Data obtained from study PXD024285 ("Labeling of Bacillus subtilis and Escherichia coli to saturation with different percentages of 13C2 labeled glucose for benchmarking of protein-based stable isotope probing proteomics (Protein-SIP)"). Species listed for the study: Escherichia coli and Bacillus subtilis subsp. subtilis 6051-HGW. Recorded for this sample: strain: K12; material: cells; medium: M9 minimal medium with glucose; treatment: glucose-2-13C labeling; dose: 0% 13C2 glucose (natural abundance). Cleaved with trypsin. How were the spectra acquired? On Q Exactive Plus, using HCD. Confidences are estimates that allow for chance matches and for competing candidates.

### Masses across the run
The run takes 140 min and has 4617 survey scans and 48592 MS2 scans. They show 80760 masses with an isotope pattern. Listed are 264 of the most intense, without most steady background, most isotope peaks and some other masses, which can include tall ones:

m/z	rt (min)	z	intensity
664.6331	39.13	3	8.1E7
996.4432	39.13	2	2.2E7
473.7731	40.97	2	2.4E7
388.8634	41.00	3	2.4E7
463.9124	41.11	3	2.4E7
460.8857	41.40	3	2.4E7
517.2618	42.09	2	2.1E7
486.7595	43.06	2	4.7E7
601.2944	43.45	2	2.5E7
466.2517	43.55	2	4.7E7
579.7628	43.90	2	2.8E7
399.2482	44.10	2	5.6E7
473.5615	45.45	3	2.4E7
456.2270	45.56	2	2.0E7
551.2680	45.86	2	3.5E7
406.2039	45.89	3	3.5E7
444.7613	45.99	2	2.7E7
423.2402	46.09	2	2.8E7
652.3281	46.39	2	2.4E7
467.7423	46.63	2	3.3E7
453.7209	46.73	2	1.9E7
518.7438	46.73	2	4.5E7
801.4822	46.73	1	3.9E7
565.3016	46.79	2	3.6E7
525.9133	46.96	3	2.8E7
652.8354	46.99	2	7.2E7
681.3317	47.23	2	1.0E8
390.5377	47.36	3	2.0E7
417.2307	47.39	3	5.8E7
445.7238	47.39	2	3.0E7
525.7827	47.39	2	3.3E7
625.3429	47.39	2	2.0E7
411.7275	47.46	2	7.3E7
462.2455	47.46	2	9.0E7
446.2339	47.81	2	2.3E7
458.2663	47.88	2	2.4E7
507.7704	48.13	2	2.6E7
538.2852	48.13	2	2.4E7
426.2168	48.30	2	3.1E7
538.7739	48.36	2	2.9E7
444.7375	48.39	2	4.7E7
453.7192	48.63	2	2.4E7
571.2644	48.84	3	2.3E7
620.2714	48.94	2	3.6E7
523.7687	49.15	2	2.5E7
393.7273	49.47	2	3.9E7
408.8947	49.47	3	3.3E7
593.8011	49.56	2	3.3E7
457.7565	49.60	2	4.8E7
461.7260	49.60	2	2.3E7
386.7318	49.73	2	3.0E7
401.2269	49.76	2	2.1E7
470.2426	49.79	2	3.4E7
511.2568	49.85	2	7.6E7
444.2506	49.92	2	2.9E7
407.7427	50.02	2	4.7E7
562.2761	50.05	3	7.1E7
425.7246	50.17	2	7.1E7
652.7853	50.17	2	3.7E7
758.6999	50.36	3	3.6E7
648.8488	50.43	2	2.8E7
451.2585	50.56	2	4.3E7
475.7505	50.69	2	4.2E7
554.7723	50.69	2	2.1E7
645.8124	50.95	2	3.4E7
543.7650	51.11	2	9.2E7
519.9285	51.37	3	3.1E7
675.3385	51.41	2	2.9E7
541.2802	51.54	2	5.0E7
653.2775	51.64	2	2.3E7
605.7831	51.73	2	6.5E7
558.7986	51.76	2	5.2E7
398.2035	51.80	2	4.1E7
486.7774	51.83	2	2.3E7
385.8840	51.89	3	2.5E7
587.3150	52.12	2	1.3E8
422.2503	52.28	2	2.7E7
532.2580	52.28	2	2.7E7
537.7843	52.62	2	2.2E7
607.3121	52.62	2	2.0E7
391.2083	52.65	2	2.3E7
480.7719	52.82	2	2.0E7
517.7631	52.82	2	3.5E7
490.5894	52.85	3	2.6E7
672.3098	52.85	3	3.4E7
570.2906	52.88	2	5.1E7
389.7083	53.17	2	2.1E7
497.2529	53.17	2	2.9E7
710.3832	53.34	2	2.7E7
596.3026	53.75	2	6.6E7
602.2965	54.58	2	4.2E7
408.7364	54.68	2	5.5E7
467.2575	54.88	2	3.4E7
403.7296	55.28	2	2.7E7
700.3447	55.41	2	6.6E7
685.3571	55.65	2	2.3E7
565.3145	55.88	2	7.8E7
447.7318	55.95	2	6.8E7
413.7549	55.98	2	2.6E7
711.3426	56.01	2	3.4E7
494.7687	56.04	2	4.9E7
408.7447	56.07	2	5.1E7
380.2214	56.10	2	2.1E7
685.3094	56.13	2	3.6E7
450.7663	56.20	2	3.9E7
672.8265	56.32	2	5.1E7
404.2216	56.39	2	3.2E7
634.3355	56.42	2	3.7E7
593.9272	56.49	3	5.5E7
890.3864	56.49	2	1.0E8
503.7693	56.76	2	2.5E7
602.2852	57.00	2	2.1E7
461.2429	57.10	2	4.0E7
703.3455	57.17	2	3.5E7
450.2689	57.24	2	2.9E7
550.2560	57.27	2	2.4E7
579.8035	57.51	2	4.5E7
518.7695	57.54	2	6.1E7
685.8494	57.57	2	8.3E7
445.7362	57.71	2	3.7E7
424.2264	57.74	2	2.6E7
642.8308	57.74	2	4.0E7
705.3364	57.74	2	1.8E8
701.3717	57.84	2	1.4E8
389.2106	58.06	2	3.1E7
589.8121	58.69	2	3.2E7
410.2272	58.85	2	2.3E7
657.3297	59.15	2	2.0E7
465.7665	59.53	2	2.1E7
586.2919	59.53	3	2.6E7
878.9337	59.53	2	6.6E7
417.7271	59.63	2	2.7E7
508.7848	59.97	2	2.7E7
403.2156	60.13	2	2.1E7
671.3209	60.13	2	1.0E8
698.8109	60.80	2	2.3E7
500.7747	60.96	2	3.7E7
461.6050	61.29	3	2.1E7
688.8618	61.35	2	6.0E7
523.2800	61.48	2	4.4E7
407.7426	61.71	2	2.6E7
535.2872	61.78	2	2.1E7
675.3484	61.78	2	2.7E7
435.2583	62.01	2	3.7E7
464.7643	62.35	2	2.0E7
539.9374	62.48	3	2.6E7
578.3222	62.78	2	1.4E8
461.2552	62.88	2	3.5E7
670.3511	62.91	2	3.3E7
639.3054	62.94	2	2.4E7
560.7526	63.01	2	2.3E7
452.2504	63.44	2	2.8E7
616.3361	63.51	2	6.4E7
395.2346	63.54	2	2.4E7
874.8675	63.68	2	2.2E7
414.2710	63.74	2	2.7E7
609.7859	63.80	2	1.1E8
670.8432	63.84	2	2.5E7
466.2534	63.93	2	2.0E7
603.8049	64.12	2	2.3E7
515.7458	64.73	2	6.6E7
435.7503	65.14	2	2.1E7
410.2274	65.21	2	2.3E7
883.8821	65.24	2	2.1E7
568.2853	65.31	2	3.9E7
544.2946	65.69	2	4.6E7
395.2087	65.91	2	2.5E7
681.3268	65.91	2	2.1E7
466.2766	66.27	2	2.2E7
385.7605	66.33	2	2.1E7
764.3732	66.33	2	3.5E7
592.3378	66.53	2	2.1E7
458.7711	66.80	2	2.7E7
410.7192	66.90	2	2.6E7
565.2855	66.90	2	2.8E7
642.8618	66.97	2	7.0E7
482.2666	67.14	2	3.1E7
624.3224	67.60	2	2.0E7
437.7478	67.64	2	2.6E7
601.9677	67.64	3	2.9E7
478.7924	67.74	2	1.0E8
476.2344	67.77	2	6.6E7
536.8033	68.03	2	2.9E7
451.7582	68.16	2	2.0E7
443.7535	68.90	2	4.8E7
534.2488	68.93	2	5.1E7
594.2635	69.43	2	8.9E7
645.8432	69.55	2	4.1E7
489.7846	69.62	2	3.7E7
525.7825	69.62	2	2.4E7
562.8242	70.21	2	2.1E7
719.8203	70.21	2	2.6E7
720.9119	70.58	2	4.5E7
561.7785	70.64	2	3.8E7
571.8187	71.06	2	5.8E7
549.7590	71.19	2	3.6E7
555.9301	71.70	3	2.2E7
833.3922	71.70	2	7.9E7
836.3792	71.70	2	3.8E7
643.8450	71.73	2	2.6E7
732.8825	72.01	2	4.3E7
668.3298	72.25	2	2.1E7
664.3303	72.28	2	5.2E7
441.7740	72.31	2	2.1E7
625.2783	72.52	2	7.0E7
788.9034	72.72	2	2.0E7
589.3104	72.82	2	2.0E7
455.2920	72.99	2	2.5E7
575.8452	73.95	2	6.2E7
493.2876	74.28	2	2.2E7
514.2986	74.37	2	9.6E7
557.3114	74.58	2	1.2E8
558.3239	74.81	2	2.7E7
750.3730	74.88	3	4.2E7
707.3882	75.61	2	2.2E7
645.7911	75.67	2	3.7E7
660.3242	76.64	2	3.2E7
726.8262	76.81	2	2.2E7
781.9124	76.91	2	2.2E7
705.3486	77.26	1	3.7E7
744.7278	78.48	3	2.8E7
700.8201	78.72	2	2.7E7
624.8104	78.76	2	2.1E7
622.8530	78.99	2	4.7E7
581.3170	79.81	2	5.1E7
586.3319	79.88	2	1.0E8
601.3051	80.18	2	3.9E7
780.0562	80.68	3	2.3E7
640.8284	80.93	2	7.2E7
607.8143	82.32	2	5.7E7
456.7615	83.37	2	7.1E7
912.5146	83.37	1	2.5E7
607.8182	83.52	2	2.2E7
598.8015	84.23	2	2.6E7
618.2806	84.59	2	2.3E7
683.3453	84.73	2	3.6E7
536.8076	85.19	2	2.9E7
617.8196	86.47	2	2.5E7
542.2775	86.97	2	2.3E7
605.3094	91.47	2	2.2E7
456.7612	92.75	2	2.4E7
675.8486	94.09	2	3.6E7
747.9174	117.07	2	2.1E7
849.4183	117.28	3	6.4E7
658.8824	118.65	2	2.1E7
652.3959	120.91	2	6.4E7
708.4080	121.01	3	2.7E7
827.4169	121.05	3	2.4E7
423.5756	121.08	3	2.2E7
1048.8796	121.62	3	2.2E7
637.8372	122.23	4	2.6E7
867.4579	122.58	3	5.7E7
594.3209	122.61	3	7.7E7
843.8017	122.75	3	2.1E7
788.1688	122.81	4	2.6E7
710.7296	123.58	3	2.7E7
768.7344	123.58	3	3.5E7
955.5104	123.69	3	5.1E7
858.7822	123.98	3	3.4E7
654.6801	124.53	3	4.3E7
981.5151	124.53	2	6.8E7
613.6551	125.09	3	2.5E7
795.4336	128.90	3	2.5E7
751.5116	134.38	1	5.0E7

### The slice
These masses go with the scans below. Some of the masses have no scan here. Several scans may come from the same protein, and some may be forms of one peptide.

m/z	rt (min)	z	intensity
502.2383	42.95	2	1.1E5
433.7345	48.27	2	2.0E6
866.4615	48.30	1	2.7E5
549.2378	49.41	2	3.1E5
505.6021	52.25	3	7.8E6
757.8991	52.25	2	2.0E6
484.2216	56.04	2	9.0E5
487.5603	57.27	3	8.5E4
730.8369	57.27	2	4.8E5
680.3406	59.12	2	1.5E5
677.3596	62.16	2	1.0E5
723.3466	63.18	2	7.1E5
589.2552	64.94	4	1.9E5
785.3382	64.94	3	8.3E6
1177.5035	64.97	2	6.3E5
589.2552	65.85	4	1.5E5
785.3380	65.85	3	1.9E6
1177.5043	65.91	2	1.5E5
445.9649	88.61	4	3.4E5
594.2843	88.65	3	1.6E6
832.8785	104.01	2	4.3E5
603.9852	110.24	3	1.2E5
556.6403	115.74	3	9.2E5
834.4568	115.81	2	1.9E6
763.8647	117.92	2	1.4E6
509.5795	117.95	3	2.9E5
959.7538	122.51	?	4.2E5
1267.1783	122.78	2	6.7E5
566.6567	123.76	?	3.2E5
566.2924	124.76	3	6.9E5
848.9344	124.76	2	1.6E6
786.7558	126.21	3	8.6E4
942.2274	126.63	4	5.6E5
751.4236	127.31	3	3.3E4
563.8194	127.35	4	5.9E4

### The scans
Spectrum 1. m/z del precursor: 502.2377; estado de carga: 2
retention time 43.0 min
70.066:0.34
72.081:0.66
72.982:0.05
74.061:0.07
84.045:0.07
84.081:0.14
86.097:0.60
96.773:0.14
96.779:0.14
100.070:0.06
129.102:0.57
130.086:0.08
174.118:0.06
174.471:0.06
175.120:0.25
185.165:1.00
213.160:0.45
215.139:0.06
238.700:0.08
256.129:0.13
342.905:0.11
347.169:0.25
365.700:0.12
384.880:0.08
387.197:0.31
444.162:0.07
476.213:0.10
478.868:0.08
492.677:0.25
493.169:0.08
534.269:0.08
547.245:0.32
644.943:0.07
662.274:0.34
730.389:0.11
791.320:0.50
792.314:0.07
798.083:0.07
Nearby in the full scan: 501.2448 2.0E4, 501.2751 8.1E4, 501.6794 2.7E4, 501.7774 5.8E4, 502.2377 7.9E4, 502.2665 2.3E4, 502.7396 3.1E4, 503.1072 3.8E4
Peptide call: no peptide assigned

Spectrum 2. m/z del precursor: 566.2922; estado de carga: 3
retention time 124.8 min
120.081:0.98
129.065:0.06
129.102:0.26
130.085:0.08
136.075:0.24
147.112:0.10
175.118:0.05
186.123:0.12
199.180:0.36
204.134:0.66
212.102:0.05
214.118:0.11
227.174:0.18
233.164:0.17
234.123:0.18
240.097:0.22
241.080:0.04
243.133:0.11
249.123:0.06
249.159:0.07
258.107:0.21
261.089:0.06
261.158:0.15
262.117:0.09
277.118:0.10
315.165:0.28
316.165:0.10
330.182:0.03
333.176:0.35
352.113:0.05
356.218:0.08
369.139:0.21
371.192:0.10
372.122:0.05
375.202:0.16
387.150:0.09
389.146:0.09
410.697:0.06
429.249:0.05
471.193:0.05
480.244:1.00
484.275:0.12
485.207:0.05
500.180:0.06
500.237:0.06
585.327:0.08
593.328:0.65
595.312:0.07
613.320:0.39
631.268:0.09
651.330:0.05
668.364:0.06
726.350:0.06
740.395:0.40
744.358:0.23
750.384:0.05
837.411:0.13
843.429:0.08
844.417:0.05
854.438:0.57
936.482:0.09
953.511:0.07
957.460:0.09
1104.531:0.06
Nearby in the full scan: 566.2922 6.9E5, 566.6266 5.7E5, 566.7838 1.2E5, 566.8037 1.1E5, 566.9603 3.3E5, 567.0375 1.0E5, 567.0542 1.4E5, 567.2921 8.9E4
Peptide call: LLEQEMVNFLFEGK (prob. 99%)
From: Probable Fe(2+)-trafficking protein (yggX, P0A8P4)
Assigned peaks: 120.08 is Imm-F, 129.10 is y1-H2O, 130.09 is y1-NH3, 147.11 is y1, 186.12 is y2-H2O, 199.18 is a2, 204.13 is y2, 214.12 is internal VN, 227.17 is b2, 233.16 is internal FL-CO, 234.12 is internal NF-CO, 240.10 is internal EQ-H2O, 243.13 is internal LE, 249.12 is internal FE-CO, 258.11 is internal EQ, 261.09 is internal EM, 261.16 is internal FL, 262.12 is internal NF, 277.12 is internal FE, 315.17 is y3-H2O, 333.18 is y3, 356.22 is b3, 369.14 is internal EQE-H2O, 371.19 is internal LEQ, 375.20 is internal NFL, 387.15 is internal EQE, 389.15 is internal QEM, 480.24 is y4, 484.28 is b4, 500.24 is internal LEQE, 585.33 is a5, 593.33 is y5, 595.31 is b5-H2O, 613.32 is b5, 726.35 is b6-H2O, 740.40 is y6, 744.36 is b6, 837.41 is y7-NH3, 843.43 is b7, 854.44 is y7, 936.48 is y8-NH3, 953.51 is y8, 957.46 is b8, 1104.53 is b9

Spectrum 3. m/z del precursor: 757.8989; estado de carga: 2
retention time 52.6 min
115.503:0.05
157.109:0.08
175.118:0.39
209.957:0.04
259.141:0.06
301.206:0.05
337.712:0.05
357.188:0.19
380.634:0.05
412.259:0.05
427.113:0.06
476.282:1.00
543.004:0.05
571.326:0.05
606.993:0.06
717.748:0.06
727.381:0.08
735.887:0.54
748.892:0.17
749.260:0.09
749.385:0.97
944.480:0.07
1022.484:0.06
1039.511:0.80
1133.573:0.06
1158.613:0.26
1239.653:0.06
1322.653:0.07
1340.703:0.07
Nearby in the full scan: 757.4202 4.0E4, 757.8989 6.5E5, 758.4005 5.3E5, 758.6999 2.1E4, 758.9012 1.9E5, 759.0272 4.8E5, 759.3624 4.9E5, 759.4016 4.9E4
Peptide call: RAEITPANADTVTR (prob. 90%)
From: 2,3,4,5-tetrahydropyridine-2,6-dicarboxylate N-succinyltransferase (dapD, P0A9D8)
Assigned peaks: 157.11 is y1-H2O, 175.12 is y1, 259.14 is y2-NH3, 357.19 is b3, 476.28 is y4, 571.33 is b5, 748.89 is parent-H2O++, 749.39 is parent-NH3++, 944.48 is y9, 1022.48 is b10-NH3, 1039.51 is b10, 1158.61 is y11, 1239.65 is b12, 1322.65 is b13-H2O, 1340.70 is b13

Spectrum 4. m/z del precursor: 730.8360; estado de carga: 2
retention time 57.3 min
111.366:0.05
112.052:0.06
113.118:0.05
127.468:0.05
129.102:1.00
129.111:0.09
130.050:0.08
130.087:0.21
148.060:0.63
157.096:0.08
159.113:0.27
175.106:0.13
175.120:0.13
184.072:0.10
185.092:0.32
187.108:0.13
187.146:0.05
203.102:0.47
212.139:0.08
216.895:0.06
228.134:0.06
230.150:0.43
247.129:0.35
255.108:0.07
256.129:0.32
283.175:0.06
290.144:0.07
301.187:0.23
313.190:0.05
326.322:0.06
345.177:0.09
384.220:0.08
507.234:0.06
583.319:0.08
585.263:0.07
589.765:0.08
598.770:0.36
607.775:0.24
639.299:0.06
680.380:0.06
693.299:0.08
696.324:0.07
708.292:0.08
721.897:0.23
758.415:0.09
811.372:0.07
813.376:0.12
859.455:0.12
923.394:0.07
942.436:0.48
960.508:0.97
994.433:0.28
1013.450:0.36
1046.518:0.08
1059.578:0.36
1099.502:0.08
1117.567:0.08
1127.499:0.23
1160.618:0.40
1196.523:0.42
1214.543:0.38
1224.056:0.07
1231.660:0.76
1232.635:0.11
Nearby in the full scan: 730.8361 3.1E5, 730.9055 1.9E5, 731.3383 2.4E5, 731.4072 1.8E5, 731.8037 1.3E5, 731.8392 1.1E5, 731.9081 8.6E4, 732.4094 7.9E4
Peptide call: TTAAMTHVEANSVE (prob. 99%)
From: Cytosine permease (codB, Q8X691)
Assigned peaks: 130.05 is y1-H2O, 148.06 is y1, 175.11 is a2, 185.09 is b2-H2O, 203.10 is b2, 247.13 is y2, 256.13 is b3-H2O, 345.18 is b4, 507.23 is b10++, 585.26 is y11-H2O++, 598.77 is b12-H2O++, 607.78 is b12++, 942.44 is b9, 1127.50 is b11, 1196.52 is b12-H2O, 1214.54 is b12
Likely co-fragmented peptide: TKATVTTDNVAALR/2 at m/z 730.91, with 175.12 is y1, 230.15 is b2, 301.19 is b3, 758.42 is y7, 960.51 is y9, 1059.58 is y10, 1160.62 is y11, 1231.66 is y12

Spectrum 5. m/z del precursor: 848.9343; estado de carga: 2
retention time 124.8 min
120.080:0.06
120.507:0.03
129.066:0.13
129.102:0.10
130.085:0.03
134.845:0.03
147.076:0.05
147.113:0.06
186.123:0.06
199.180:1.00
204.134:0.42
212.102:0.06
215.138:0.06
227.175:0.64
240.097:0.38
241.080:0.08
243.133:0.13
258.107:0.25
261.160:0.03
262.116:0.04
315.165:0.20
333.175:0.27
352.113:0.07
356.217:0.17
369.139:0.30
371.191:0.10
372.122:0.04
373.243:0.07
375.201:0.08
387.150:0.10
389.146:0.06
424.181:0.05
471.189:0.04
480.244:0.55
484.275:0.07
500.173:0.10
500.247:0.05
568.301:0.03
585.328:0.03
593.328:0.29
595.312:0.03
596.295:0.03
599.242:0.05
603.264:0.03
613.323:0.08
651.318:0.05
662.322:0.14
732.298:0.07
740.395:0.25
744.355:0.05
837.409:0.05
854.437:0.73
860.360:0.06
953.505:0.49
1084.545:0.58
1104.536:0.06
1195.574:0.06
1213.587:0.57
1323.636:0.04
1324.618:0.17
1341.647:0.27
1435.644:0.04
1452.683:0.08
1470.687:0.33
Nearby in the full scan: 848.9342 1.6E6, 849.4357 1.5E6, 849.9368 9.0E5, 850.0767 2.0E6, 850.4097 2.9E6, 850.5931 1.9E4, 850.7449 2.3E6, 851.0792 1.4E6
Same neutral mass as scan 2, at another charge and at about the same time. Recurring here: that scan's y1, y2, y3, y4, y5, y6, y7 and y8.
Peptide call: LLEQEMVNFLFEGK (prob. 99%)
From: Probable Fe(2+)-trafficking protein (yggX, P0A8P4)
Assigned peaks: 120.08 is Imm-F, 129.10 is y1-H2O, 130.09 is y1-NH3, 147.11 is y1, 186.12 is y2-H2O, 199.18 is a2, 204.13 is y2, 215.14 is internal LE-CO, 227.18 is b2, 240.10 is internal EQ-H2O, 243.13 is internal LE, 258.11 is internal EQ, 261.16 is internal FL, 262.12 is internal NF, 315.17 is y3-H2O, 333.18 is y3, 356.22 is b3, 369.14 is internal EQE-H2O, 371.19 is internal LEQ, 375.20 is internal NFL, 387.15 is internal EQE, 389.15 is internal QEM, 480.24 is y4, 484.28 is b4, 593.33 is y5, 595.31 is b5-H2O, 596.30 is b5-NH3, 613.32 is b5, 662.32 is y11-H2O++, 740.40 is y6, 744.36 is b6, 837.41 is y7-NH3, 854.44 is y7, 953.51 is y8, 1084.55 is y9, 1104.54 is b9, 1195.57 is y10-H2O, 1213.59 is y10, 1323.64 is y11-H2O, 1324.62 is y11-NH3, 1341.65 is y11, 1452.68 is y12-H2O, 1470.69 is y12

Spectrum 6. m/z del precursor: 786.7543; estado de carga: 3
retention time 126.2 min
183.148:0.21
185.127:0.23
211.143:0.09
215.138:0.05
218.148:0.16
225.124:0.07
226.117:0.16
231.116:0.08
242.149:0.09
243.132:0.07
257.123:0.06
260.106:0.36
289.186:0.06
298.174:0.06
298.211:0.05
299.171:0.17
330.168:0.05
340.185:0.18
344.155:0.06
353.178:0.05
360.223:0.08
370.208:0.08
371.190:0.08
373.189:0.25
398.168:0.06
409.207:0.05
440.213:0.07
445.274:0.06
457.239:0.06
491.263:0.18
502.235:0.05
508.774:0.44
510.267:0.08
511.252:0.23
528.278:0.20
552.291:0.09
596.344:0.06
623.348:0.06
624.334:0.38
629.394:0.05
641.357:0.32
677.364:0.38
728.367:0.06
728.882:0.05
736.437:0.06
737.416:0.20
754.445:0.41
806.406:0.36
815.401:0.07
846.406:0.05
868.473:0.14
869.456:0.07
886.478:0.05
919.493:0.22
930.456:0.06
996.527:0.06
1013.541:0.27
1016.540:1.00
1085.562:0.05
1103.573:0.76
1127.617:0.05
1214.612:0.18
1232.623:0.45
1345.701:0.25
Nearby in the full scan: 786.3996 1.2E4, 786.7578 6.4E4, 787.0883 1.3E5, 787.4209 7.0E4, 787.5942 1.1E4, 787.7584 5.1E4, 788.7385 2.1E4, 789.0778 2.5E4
Peptide call: IANASALLMQLESPLESVMAAAK (prob. 99%)
From: Ribokinase (rbsK, P0A9J7)
Assigned peaks: 183.15 is internal PL-CO, 185.13 is b2, 211.14 is internal PL, 215.14 is internal LE-CO, 218.15 is y2, 225.12 is internal LE-H2O, 231.12 is internal VM, 242.15 is internal QL, 243.13 is internal LE, 257.12 is internal ANA, 260.11 is internal MQ, 289.19 is y3, 298.17 is internal SPL, 298.21 is internal ALL, 299.17 is b3, 330.17 is internal LES, 340.19 is internal PLE, 344.16 is internal ANAS, 353.18 is b4-NH3, 360.22 is y4, 370.21 is b4, 371.19 is internal QLE, 373.19 is internal LMQ, 440.21 is b5-NH3, 457.24 is b5, 491.26 is y5, 502.24 is internal MQLE, 508.77 is y10++, 510.27 is b6-H2O, 511.25 is b6-NH3, 528.28 is b6, 552.29 is y11++, 623.35 is b7-H2O, 624.33 is b7-NH3, 641.36 is b7, 677.36 is y7, 736.44 is b8-H2O, 737.42 is b8-NH3, 754.45 is b8, 806.41 is y8, 919.49 is y9, 1013.54 is b10, 1016.54 is y10, 1085.56 is y11-H2O, 1103.57 is y11, 1214.61 is y12-H2O, 1232.62 is y12, 1345.70 is y13

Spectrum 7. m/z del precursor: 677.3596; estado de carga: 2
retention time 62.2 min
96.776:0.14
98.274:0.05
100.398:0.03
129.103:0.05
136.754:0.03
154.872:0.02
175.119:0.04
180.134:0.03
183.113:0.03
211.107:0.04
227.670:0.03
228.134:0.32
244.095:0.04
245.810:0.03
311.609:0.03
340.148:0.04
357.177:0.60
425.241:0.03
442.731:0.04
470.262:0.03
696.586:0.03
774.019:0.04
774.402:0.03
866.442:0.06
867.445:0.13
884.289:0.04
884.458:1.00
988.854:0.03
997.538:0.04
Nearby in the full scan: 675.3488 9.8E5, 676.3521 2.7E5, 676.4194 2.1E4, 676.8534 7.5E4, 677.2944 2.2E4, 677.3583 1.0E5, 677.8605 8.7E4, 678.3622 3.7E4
Peptide call: LNEIPQENIQR (prob. 90%)
From: Guanosine-3',5'-bis(diphosphate) 3'-pyrophosphohydrolase (spoT, P0AG25)
Assigned peaks: 175.12 is y1, 211.11 is b2-NH3, 228.13 is b2, 244.10 is internal NE, 340.15 is b3-NH3, 357.18 is b3, 442.73 is y7++, 470.26 is b4, 866.44 is y7-H2O, 884.46 is y7, 997.54 is y8

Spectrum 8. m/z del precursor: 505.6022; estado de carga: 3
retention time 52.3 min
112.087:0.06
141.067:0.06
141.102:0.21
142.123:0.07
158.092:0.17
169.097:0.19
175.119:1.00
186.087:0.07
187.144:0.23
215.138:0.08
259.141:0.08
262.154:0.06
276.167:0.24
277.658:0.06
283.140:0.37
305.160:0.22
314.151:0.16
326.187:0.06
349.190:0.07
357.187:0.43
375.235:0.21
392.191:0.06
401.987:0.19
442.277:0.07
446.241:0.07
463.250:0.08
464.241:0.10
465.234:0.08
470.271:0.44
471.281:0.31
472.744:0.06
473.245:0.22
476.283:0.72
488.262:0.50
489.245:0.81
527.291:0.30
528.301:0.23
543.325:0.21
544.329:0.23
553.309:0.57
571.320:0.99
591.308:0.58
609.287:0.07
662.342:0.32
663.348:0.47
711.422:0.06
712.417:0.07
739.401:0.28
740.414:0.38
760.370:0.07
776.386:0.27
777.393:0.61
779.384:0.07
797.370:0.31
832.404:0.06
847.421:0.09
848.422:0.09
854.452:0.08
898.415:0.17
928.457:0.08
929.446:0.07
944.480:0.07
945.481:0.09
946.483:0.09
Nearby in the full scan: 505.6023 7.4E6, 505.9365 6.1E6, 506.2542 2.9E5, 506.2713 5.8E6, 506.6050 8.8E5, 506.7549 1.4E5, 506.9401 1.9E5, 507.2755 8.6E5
Same neutral mass as scan 3, at another charge and at about the same time. The peaks in common include scan 3's b3, b5, y1, y4 and y9.
Peptide call: RAEITPANADTVTR (prob. 99%)
From: 2,3,4,5-tetrahydropyridine-2,6-dicarboxylate N-succinyltransferase (dapD, P0A9D8)
Assigned peaks: 112.09 is Imm-R-NH3, 141.10 is internal PA-CO, 158.09 is y1-NH3, 169.10 is internal PA, 175.12 is y1, 186.09 is internal AN, 187.14 is internal IT-CO, 215.14 is internal IT, 259.14 is y2-NH3, 276.17 is y2, 283.14 is internal PAN, 357.19 is b3, 375.24 is y3, 442.28 is a4, 470.27 is b4, 472.74 is y9++, 476.28 is y4, 543.33 is a5, 553.31 is b5-H2O, 571.32 is b5, 591.31 is y5, 662.34 is y6, 739.40 is b7, 776.39 is y7, 847.42 is y8, 848.42 is y8 13C, 944.48 is y9

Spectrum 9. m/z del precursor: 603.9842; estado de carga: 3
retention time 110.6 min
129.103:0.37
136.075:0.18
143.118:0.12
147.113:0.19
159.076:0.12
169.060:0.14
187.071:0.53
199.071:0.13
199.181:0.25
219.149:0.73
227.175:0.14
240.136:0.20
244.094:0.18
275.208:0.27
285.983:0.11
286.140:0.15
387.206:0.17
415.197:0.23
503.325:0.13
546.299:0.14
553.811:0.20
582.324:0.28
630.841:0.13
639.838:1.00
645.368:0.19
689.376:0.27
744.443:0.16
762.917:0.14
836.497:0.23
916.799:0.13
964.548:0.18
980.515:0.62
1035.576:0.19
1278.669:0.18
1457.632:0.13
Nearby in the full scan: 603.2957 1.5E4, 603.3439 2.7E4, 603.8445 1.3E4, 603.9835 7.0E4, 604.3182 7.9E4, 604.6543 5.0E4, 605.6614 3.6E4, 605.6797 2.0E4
Peptide call: EGVFVN(+0.98)GAAQGYLIDKK (prob. 99%)
From: Glycine betaine/proline betaine-binding periplasmic protein (proX, P0AFM3)
Assigned peaks: 129.10 is y1-H2O, 136.08 is Imm-Y, 147.11 is y1, 159.08 is a2, 169.06 is b2-H2O, 187.07 is b2, 199.18 is internal LI-CO, 227.18 is internal LI, 244.09 is internal N(+0.98)GA, 275.21 is y2, 286.14 is b3, 415.20 is b4-H2O, 503.33 is y4, 553.81 is y10++, 582.32 is y11++, 630.84 is y12-H2O++, 639.84 is y12++, 689.38 is y13++, 762.92 is y14++, 836.50 is y7, 964.55 is y8, 1035.58 is y9, 1278.67 is y12

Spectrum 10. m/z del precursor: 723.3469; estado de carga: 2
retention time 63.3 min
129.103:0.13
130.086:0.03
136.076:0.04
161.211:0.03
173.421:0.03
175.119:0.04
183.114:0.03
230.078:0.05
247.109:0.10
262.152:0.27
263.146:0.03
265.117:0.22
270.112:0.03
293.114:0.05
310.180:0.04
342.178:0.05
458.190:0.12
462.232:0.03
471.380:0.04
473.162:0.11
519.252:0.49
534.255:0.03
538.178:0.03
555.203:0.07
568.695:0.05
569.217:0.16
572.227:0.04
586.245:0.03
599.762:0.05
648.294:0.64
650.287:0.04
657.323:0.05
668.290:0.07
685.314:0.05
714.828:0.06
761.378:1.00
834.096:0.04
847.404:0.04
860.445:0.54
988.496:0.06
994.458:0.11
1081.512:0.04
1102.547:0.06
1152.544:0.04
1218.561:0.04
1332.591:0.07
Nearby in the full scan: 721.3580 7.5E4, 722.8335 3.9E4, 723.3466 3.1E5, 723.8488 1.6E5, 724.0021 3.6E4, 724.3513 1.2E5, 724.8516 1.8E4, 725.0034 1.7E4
Peptide call: IN(+0.98)DNQVIEGAESR (prob. 80%) / INDN(+0.98)QVIEGAESR (prob. 5%) / another sequence or form (prob. 15%)
From: 2,3,4,5-tetrahydropyridine-2,6-dicarboxylate N-succinyltransferase (dapD, P0A9D8)
Assigned peaks under the best match: 175.12 is y1, 230.08 is internal DN, 262.15 is y2, 342.18 is internal NQV, 458.19 is b4, 462.23 is y4, 473.16 is internal N(+0.98)DNQ, 519.25 is y5, 569.22 is b5-NH3, 586.25 is b5, 648.29 is y6, 657.32 is a6, 668.29 is b6-NH3, 685.31 is b6, 714.83 is parent-NH3++, 761.38 is y7, 860.45 is y8, 988.50 is y9, 1102.55 is y10, 1332.59 is y12

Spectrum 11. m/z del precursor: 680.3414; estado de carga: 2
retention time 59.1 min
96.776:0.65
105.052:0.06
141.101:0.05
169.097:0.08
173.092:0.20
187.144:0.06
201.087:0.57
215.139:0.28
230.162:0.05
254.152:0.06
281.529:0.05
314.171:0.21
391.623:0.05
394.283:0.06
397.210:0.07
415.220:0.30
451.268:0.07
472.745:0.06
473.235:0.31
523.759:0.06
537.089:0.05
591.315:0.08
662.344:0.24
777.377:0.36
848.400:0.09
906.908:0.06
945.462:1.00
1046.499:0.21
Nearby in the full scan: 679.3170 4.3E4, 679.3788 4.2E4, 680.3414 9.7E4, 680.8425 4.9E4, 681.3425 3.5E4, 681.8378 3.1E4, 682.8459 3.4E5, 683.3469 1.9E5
Peptide call: AEITPAN(+0.98)ADTVTR (prob. 99%)
From: 2,3,4,5-tetrahydropyridine-2,6-dicarboxylate N-succinyltransferase (dapD, P0A9D8)
Assigned peaks: 141.10 is internal PA-CO, 169.10 is internal PA, 173.09 is a2, 187.14 is internal IT-CO, 201.09 is b2, 215.14 is internal IT, 314.17 is b3, 397.21 is b4-H2O, 415.22 is b4, 473.24 is y9++, 523.76 is y10++, 591.32 is y5, 662.34 is y6, 777.38 is y7, 848.40 is y8, 945.46 is y9, 1046.50 is y10

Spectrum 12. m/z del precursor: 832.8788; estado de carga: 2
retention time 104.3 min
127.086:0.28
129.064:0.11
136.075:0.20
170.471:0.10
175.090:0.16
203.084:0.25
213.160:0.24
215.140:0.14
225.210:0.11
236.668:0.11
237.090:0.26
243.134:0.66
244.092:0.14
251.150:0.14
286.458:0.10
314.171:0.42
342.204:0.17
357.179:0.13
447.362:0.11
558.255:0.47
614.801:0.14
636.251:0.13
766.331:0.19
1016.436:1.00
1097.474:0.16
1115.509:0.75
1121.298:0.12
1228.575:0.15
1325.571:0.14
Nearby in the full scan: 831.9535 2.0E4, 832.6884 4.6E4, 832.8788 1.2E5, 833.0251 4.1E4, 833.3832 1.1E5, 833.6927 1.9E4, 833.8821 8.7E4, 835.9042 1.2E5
Peptide call: LDQMEQDGVVLEAMS (prob. 90%)
From: Transcriptional repressor MprA (mprA, P0ACS1)
Assigned peaks: 237.09 is y2, 314.17 is internal LEA, 342.20 is internal VLE, 357.18 is b3, 1016.44 is b9, 1097.47 is b10-H2O, 1115.51 is b10, 1228.58 is b11

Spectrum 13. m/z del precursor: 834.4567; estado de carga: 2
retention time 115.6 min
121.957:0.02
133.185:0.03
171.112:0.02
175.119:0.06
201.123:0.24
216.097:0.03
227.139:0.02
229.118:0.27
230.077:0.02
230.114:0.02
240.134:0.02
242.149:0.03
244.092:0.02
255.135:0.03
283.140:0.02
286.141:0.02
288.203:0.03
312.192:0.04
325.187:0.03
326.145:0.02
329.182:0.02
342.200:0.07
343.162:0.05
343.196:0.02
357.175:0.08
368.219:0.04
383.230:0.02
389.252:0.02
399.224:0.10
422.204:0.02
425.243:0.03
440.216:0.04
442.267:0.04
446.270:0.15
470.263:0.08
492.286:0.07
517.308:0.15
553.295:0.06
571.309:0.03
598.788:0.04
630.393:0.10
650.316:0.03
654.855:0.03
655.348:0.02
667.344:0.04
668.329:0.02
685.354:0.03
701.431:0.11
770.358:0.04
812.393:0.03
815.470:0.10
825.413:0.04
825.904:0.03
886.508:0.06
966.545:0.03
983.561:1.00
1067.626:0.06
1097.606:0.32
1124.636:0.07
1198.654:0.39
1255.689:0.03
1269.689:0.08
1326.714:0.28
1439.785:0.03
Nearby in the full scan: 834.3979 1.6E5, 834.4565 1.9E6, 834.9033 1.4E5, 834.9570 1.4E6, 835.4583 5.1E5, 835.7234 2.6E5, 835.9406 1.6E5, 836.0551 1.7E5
Peptide call: DLLGATNPANALAGTLR (prob. 99%)
From: Nucleoside diphosphate kinase (ndk, P0A764)
Assigned peaks: 171.11 is internal LG, 175.12 is y1, 201.12 is a2, 216.10 is internal TN, 229.12 is b2, 230.11 is internal GAT, 242.15 is internal LGA, 283.14 is internal NPA, 288.20 is y2, 342.20 is b3, 343.20 is internal LGAT, 389.25 is y3, 399.22 is b4, 442.27 is a5, 446.27 is y4, 470.26 is b5, 492.29 is y10++, 517.31 is y5, 553.30 is b6-H2O, 571.31 is b6, 630.39 is y6, 654.86 is y14-H2O++, 655.35 is y14-NH3++, 667.34 is b7-H2O, 668.33 is b7-NH3, 685.35 is b7, 701.43 is y7, 815.47 is y8, 886.51 is y9, 966.55 is y10-NH3, 983.56 is y10, 1097.61 is y11, 1198.65 is y12, 1269.69 is y13, 1326.71 is y14, 1439.79 is y15

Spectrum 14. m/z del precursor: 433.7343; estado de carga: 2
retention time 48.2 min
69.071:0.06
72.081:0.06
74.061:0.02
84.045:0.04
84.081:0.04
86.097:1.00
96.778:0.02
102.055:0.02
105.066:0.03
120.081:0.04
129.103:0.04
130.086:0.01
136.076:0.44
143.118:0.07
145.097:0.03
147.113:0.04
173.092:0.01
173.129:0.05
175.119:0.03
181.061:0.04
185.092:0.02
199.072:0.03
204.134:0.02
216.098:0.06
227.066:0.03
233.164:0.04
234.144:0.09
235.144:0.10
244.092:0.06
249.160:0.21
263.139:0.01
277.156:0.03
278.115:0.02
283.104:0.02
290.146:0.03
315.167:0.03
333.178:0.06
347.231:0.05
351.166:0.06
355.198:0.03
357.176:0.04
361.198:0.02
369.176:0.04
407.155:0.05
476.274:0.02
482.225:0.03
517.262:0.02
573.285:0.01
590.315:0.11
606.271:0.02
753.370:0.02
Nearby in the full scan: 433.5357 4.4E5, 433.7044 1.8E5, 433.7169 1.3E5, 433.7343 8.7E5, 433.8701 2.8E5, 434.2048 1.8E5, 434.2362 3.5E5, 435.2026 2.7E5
Peptide call: IYNEISK (prob. 99%)
From: Probable Fe(2+)-trafficking protein (yggX, P0A8P4)
Assigned peaks: 84.05 is Imm-E-H2O, 84.08 is Imm-K-NH3, 86.10 is Imm-L/I, 102.06 is Imm-E, 129.10 is y1-H2O, 130.09 is y1-NH3, 136.08 is Imm-Y, 147.11 is y1, 216.10 is internal NE-CO, 234.14 is y2, 244.09 is internal NE, 249.16 is a2, 277.16 is b2, 278.12 is internal YN, 347.23 is y3, 357.18 is internal NEI, 407.16 is internal YNE, 476.27 is y4, 573.29 is y5-NH3, 590.32 is y5, 753.37 is y6

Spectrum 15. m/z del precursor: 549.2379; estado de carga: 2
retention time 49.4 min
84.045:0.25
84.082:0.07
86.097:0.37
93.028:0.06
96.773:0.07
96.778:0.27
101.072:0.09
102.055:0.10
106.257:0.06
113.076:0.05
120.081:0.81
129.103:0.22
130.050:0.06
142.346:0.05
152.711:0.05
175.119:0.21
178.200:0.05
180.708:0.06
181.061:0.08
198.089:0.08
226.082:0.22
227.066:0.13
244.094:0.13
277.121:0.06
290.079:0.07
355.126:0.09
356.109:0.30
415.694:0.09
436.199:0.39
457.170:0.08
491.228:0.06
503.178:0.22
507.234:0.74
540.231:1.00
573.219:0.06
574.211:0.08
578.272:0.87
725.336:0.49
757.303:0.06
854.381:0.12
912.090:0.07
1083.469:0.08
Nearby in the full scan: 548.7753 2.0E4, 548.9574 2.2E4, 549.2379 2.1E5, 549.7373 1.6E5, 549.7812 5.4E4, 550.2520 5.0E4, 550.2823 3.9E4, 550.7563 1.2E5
Peptide call: QDEFAATC(+57.02)R (prob. 99%)
From: Uncharacterized protein YejG (yejG, P0AD21)
Assigned peaks: 84.05 is Imm-E-H2O, 101.07 is a1, 102.06 is Imm-E, 120.08 is Imm-F, 175.12 is y1, 226.08 is b2-H2O, 227.07 is b2-NH3, 244.09 is b2, 355.13 is b3-H2O, 356.11 is b3-NH3, 436.20 is y3, 503.18 is b4-NH3, 507.23 is y4, 540.23 is parent-H2O++, 574.21 is b5-NH3, 578.27 is y5, 725.34 is y6, 854.38 is y7

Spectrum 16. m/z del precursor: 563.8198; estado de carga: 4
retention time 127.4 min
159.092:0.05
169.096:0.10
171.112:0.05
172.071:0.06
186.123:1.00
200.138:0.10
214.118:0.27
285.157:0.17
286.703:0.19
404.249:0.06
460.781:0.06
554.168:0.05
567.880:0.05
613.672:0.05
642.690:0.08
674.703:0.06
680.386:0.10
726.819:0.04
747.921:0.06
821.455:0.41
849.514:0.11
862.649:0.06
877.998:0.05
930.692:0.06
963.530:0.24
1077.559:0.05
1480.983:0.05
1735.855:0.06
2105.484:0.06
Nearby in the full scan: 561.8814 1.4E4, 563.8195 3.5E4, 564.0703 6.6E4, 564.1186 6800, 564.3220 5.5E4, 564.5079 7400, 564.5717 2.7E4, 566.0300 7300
Peptide call: NVIGNIFARFEAAGFKIVGTK (prob. 90%)
From: Nucleoside diphosphate kinase (ndk, P0A764)
Assigned peaks: 171.11 is internal IG, 172.07 is internal GN, 186.12 is a2, 214.12 is b2, 285.16 is internal IGN, 404.25 is y4, 460.78 is y9++, 642.69 is y18+++, 680.39 is y19+++, 747.92 is y14++, 821.46 is y15++, 849.51 is y8, 878.00 is y16++, 963.53 is y18++

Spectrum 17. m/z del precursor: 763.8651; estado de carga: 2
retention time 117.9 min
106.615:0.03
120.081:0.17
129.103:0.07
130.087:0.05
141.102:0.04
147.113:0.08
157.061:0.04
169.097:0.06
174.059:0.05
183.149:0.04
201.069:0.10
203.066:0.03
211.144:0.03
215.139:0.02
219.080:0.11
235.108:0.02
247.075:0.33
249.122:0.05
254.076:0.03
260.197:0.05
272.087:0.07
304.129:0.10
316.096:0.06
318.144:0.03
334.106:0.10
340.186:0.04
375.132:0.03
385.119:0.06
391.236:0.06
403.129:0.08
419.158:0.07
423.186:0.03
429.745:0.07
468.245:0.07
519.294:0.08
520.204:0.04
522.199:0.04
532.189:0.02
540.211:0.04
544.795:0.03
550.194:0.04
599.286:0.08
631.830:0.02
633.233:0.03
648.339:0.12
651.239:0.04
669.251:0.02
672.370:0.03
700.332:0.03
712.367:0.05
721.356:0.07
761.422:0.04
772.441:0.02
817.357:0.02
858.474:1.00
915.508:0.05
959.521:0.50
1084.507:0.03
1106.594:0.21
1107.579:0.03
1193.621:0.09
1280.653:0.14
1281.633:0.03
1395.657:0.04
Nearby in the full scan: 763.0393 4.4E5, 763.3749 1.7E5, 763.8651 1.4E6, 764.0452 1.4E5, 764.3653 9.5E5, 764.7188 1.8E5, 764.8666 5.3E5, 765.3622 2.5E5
Peptide call: MDSSFTPIEQMLK (prob. 99%)
From: Transcriptional repressor MprA (mprA, P0ACS1)
Assigned peaks: 120.08 is Imm-F, 129.10 is y1-H2O, 130.09 is y1-NH3, 147.11 is y1, 183.15 is internal PI-CO, 203.07 is internal DS, 211.14 is internal PI, 219.08 is a2, 235.11 is internal SF, 247.08 is b2, 249.12 is internal FT, 260.20 is y2, 316.10 is b3-H2O, 334.11 is b3, 340.19 is internal PIE, 391.24 is y3, 403.13 is b4-H2O, 423.19 is internal SSFT, 429.75 is y7++, 468.25 is internal PIEQ, 519.29 is y4, 544.80 is y9-H2O++, 550.19 is b5-H2O, 599.29 is internal PIEQM, 631.83 is y11-H2O++, 648.34 is y5, 651.24 is b6-H2O, 669.25 is b6, 712.37 is internal PIEQML, 761.42 is y6, 858.47 is y7, 959.52 is y8, 1106.59 is y9, 1193.62 is y10, 1280.65 is y11

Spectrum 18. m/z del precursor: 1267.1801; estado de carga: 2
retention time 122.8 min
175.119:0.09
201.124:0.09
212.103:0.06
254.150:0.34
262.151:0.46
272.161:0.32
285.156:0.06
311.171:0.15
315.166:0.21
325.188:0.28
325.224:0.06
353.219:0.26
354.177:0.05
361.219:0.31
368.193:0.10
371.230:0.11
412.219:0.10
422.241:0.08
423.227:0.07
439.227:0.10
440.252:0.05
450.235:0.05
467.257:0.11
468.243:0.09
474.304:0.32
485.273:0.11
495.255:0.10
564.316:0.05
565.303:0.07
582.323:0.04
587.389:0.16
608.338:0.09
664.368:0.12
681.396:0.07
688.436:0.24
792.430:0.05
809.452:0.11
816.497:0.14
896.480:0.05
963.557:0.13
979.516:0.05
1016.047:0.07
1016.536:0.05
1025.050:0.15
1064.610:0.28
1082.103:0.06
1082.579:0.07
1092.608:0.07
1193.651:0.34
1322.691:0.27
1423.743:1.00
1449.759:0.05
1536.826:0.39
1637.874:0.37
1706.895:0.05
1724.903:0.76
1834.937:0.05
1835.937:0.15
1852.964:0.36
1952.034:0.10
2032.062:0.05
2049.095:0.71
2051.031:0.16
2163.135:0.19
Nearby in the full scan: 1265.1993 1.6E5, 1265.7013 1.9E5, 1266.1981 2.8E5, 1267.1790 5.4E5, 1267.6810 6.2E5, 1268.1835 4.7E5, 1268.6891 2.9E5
Peptide call: GITVNPVQSTITEETFQTLLVSR (prob. 99%)
From: Glycine betaine/proline betaine-binding periplasmic protein (proX, P0AFM3)
Assigned peaks: 175.12 is y1, 201.12 is internal TV, 212.10 is internal NP, 254.15 is b3-H2O, 262.15 is y2, 272.16 is b3, 311.17 is internal VNP, 315.17 is internal TVN, 325.19 is internal PVQ, 353.22 is b4-H2O, 361.22 is y3, 371.23 is b4, 412.22 is internal TVNP, 439.23 is internal NPVQ, 467.26 is b5-H2O, 468.24 is b5-NH3, 474.30 is y4, 485.27 is b5, 564.32 is b6-H2O, 565.30 is b6-NH3, 582.32 is b6, 587.39 is y5, 664.37 is b7-NH3, 681.40 is b7, 688.44 is y6, 792.43 is b8-NH3, 809.45 is b8, 816.50 is y7, 896.48 is b9, 963.56 is y8, 979.52 is b10-H2O, 1016.05 is y18-H2O++, 1016.54 is y18-NH3++, 1025.05 is y18++, 1064.61 is y9, 1092.61 is b11-H2O, 1193.65 is y10, 1322.69 is y11, 1423.74 is y12, 1536.83 is y13, 1637.87 is y14, 1706.90 is y15-H2O, 1724.90 is y15, 1834.94 is y16-H2O, 1835.94 is y16-NH3, 1852.96 is y16, 1952.03 is y17, 2032.06 is y18-NH3, 2049.10 is y18, 2163.14 is y19

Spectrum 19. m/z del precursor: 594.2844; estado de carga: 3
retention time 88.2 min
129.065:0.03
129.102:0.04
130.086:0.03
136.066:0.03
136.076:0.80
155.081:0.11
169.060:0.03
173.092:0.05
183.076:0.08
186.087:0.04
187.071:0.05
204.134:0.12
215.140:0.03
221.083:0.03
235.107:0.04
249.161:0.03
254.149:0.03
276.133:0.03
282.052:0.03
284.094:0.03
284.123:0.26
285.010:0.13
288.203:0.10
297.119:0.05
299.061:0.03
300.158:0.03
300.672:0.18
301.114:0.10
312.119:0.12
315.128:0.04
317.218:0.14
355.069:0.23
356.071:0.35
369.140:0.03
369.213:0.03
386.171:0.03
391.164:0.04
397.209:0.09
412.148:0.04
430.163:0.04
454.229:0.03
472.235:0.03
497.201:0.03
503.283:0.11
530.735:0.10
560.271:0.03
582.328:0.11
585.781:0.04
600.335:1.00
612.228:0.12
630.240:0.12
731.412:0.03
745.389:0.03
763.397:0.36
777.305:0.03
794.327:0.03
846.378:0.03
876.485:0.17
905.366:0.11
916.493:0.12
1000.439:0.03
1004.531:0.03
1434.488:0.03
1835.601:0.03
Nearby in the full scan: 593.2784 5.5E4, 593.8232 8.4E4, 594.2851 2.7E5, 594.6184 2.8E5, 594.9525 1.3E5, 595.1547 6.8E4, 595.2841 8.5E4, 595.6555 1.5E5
Peptide call: EAEGQDFQLYPGELGK (prob. 99%)
From: Probable Fe(2+)-trafficking protein (yggX, P0A8P4)
Assigned peaks: 129.10 is y1-H2O, 130.09 is y1-NH3, 136.08 is Imm-Y, 155.08 is internal PG, 169.06 is internal EG-H2O, 173.09 is a2, 183.08 is b2-H2O, 186.09 is internal GQ, 187.07 is internal EG, 204.13 is y2, 276.13 is internal FQ, 284.12 is internal PGE, 297.12 is internal EGQ-H2O, 300.16 is internal GEL, 300.67 is y6++, 301.11 is internal GQD, 312.12 is b3-H2O, 315.13 is internal EGQ, 317.22 is y3, 369.14 is b4-H2O, 391.16 is internal QDF, 397.21 is internal PGEL, 454.23 is internal PGELG, 497.20 is b5-H2O, 503.28 is y5, 582.33 is y6-H2O, 600.34 is y6, 612.23 is b6-H2O, 630.24 is b6, 745.39 is y7-H2O, 763.40 is y7, 777.31 is b7, 876.49 is y8, 905.37 is b8, 1000.44 is b9-H2O, 1004.53 is y9

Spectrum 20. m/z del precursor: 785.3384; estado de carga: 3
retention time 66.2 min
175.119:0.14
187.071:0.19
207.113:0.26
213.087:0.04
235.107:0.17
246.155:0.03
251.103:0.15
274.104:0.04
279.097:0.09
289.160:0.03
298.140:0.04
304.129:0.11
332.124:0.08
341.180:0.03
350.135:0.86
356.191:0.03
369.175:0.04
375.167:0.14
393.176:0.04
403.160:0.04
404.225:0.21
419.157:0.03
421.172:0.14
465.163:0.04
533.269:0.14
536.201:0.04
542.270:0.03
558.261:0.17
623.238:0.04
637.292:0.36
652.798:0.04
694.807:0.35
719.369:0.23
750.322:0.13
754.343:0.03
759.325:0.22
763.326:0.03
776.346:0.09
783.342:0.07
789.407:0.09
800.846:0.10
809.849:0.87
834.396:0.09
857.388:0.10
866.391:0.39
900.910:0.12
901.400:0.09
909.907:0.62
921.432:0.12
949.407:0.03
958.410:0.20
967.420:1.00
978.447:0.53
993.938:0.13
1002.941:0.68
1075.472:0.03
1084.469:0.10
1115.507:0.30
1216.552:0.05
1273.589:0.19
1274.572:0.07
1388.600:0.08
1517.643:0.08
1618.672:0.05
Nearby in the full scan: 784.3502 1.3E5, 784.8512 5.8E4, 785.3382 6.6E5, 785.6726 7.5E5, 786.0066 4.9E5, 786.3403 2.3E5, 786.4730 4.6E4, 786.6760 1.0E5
Peptide call: ADYADSLTEN(+0.98)GTHGSDSVESAAR (prob. 99%)
From: Nucleoside diphosphate kinase (ndk, P0A764)
Assigned peaks: 175.12 is y1, 187.07 is b2, 207.11 is internal YA-CO, 235.11 is internal YA, 246.16 is y2, 251.10 is internal DY-CO, 274.10 is internal ADS, 279.10 is internal DY, 332.12 is b3-H2O, 350.14 is b3, 393.18 is a4, 403.16 is b4-H2O, 404.23 is y4, 421.17 is b4, 465.16 is internal DYAD, 533.27 is y5, 536.20 is b5, 558.26 is y11++, 637.29 is y13++, 694.81 is y14++, 719.37 is y7, 750.32 is y15-H2O++, 759.33 is y15++, 800.85 is y16-H2O++, 809.85 is y16++, 834.40 is y8, 857.39 is y17-H2O++, 866.39 is y17++, 900.91 is y18-H2O++, 901.40 is y18-NH3++, 909.91 is y18++, 921.43 is y9, 958.41 is y19-H2O++, 967.42 is y19++, 978.45 is y10, 993.94 is y20-H2O++, 1002.94 is y20++, 1075.47 is y21-H2O++, 1084.47 is y21++, 1115.51 is y11, 1216.55 is y12, 1273.59 is y13, 1388.60 is y14, 1517.64 is y15

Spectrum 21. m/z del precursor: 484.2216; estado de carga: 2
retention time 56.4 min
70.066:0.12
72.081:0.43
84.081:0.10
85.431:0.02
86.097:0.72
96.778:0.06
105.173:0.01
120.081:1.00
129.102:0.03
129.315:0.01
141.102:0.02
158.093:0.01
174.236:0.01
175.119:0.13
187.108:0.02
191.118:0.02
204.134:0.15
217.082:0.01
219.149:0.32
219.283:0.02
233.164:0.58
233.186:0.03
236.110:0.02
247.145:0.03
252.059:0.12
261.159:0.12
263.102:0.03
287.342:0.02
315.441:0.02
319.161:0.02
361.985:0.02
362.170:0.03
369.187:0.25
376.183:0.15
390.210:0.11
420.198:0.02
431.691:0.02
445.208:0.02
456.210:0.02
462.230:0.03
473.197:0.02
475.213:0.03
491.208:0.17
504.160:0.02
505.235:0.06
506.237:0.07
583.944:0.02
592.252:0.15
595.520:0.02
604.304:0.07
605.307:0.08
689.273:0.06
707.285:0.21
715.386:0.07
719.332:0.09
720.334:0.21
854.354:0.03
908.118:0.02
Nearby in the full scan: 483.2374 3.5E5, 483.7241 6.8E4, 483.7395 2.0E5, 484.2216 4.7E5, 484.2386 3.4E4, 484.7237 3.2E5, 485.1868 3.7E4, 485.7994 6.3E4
Peptide call: LFDTN(+0.98)GDGK (prob. 99%)
From: Glycine betaine/proline betaine-binding periplasmic protein (proX, P0AFM3)
Assigned peaks: 84.08 is Imm-K-NH3, 86.10 is Imm-L/I, 120.08 is Imm-F, 129.10 is y1-H2O, 187.11 is y2-NH3, 204.13 is y2, 217.08 is internal DT, 233.16 is a2, 261.16 is b2, 263.10 is internal FD, 319.16 is y3, 376.18 is b3, 473.20 is y5-H2O, 475.21 is parent-H2O++, 491.21 is y5, 592.25 is b5, 689.27 is y7-H2O, 707.29 is y7, 854.35 is y8

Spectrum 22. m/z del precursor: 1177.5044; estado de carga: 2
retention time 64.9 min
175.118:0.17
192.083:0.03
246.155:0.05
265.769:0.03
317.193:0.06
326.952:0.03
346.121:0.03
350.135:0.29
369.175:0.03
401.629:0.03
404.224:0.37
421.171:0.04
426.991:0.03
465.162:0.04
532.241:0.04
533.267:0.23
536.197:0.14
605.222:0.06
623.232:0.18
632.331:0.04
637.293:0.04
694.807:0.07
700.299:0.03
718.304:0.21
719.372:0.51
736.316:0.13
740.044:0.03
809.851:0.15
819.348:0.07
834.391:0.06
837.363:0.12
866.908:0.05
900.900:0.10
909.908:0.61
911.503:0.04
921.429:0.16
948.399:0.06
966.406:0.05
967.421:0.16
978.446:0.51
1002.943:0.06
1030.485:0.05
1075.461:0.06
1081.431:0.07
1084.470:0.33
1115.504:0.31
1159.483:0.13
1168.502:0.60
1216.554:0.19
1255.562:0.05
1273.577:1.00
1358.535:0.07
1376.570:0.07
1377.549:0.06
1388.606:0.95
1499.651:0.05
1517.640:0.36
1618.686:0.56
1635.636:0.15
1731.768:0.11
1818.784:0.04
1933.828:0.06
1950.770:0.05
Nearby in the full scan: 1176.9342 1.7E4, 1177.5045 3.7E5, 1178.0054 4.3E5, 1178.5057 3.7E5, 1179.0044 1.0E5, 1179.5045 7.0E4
Same neutral mass as scan 20, at another charge. Shared peaks include scan 20's y14, y14++, y15, y16++, y18++, y19++, y20++ and y21++.
Peptide call: ADYADSLTEN(+0.98)GTHGSDSVESAAR (prob. 99%)
From: Nucleoside diphosphate kinase (ndk, P0A764)
Assigned peaks: 175.12 is y1, 246.16 is y2, 317.19 is y3, 350.14 is b3, 404.22 is y4, 421.17 is b4, 465.16 is internal DYAD, 533.27 is y5, 536.20 is b5, 605.22 is b6-H2O, 623.23 is b6, 632.33 is y6, 637.29 is y13++, 694.81 is y14++, 718.30 is b7-H2O, 719.37 is y7, 736.32 is b7, 809.85 is y16++, 819.35 is b8-H2O, 834.39 is y8, 837.36 is b8, 900.90 is y18-H2O++, 909.91 is y18++, 921.43 is y9, 948.40 is b9-H2O, 966.41 is b9, 967.42 is y19++, 978.45 is y10, 1002.94 is y20++, 1075.46 is y21-H2O++, 1081.43 is b10, 1084.47 is y21++, 1115.50 is y11, 1168.50 is parent-H2O++, 1216.55 is y12, 1255.56 is y13-H2O, 1273.58 is y13, 1358.54 is b13-H2O, 1376.57 is b13, 1388.61 is y14, 1499.65 is y15-H2O, 1517.64 is y15, 1618.69 is y16, 1635.64 is b16, 1731.77 is y17, 1818.78 is y18, 1933.83 is y19, 1950.77 is b19

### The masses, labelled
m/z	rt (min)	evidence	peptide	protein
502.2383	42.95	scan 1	no label	-
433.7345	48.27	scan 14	IYNEISK	yggX
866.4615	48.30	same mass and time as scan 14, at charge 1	IYNEISK	yggX
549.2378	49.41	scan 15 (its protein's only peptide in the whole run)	QDEFAATC(+57.02)R	yejG (rests on one peptide)
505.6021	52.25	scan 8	RAEITPANADTVTR	dapD
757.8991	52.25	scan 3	RAEITPANADTVTR	dapD
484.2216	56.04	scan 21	LFDTN(+0.98)GDGK	proX
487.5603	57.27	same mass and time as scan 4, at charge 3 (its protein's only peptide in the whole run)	TTAAMTHVEANSVE	codB (rests on one peptide)
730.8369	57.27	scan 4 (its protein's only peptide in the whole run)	TTAAMTHVEANSVE	codB (rests on one peptide)
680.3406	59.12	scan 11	AEITPAN(+0.98)ADTVTR	dapD
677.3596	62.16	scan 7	LNEIPQENIQR	spoT
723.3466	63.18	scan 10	IN(+0.98)DNQVIEGAESR (site uncertain)	dapD
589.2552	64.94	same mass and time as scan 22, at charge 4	ADYADSLTEN(+0.98)GTHGSDSVESAAR	ndk
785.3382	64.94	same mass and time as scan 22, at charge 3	ADYADSLTEN(+0.98)GTHGSDSVESAAR	ndk
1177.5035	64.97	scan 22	ADYADSLTEN(+0.98)GTHGSDSVESAAR	ndk
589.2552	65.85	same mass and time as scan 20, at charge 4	ADYADSLTEN(+0.98)GTHGSDSVESAAR	ndk
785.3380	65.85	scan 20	ADYADSLTEN(+0.98)GTHGSDSVESAAR	ndk
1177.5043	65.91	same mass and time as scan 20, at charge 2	ADYADSLTEN(+0.98)GTHGSDSVESAAR	ndk
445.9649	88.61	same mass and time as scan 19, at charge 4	EAEGQDFQLYPGELGK	yggX
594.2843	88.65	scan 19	EAEGQDFQLYPGELGK	yggX
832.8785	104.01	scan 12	LDQMEQDGVVLEAMS	mprA
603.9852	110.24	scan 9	EGVFVN(+0.98)GAAQGYLIDKK	proX
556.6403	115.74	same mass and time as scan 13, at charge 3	DLLGATNPANALAGTLR	ndk
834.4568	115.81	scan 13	DLLGATNPANALAGTLR	ndk
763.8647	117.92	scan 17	MDSSFTPIEQMLK	mprA
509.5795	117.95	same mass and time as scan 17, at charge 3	MDSSFTPIEQMLK	mprA
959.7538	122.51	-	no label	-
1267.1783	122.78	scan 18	GITVNPVQSTITEETFQTLLVSR	proX
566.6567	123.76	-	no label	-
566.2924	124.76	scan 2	LLEQEMVNFLFEGK	yggX
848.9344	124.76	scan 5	LLEQEMVNFLFEGK	yggX
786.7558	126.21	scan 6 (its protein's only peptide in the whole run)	IANASALLMQLESPLESVMAAAK	rbsK (rests on one peptide)
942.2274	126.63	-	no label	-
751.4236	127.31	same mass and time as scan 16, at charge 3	NVIGNIFARFEAAGFKIVGTK	ndk
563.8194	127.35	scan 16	NVIGNIFARFEAAGFKIVGTK	ndk

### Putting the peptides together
- Scans 2, 5, 14 and 19: 3 peptides of Probable Fe(2+)-trafficking protein (yggX, P0A8P4). These scans cover residues 13-28, 30-36 and 65-78 of its 91 residues.
- Scans 3, 8, 10 and 11: 3 peptides of 2,3,4,5-tetrahydropyridine-2,6-dicarboxylate N-succinyltransferase (dapD, P0A9D8). These scans cover residues 15-28 and 69-81 of its 274 residues.
- Scans 9, 18 and 21: 3 peptides of Glycine betaine/proline betaine-binding periplasmic protein (proX, P0AFM3). These scans cover residues 28-50, 106-122 and 143-151 of its 330 residues.
- Scans 12 and 17: 2 peptides of Transcriptional repressor MprA (mprA, P0ACS1). These scans cover residues 1-13 and 162-176 of its 176 residues.
- Scans 13, 16, 20 and 22: 3 peptides of Nucleoside diphosphate kinase (ndk, P0A764). These scans cover residues 18-38 and 88-127 of its 143 residues.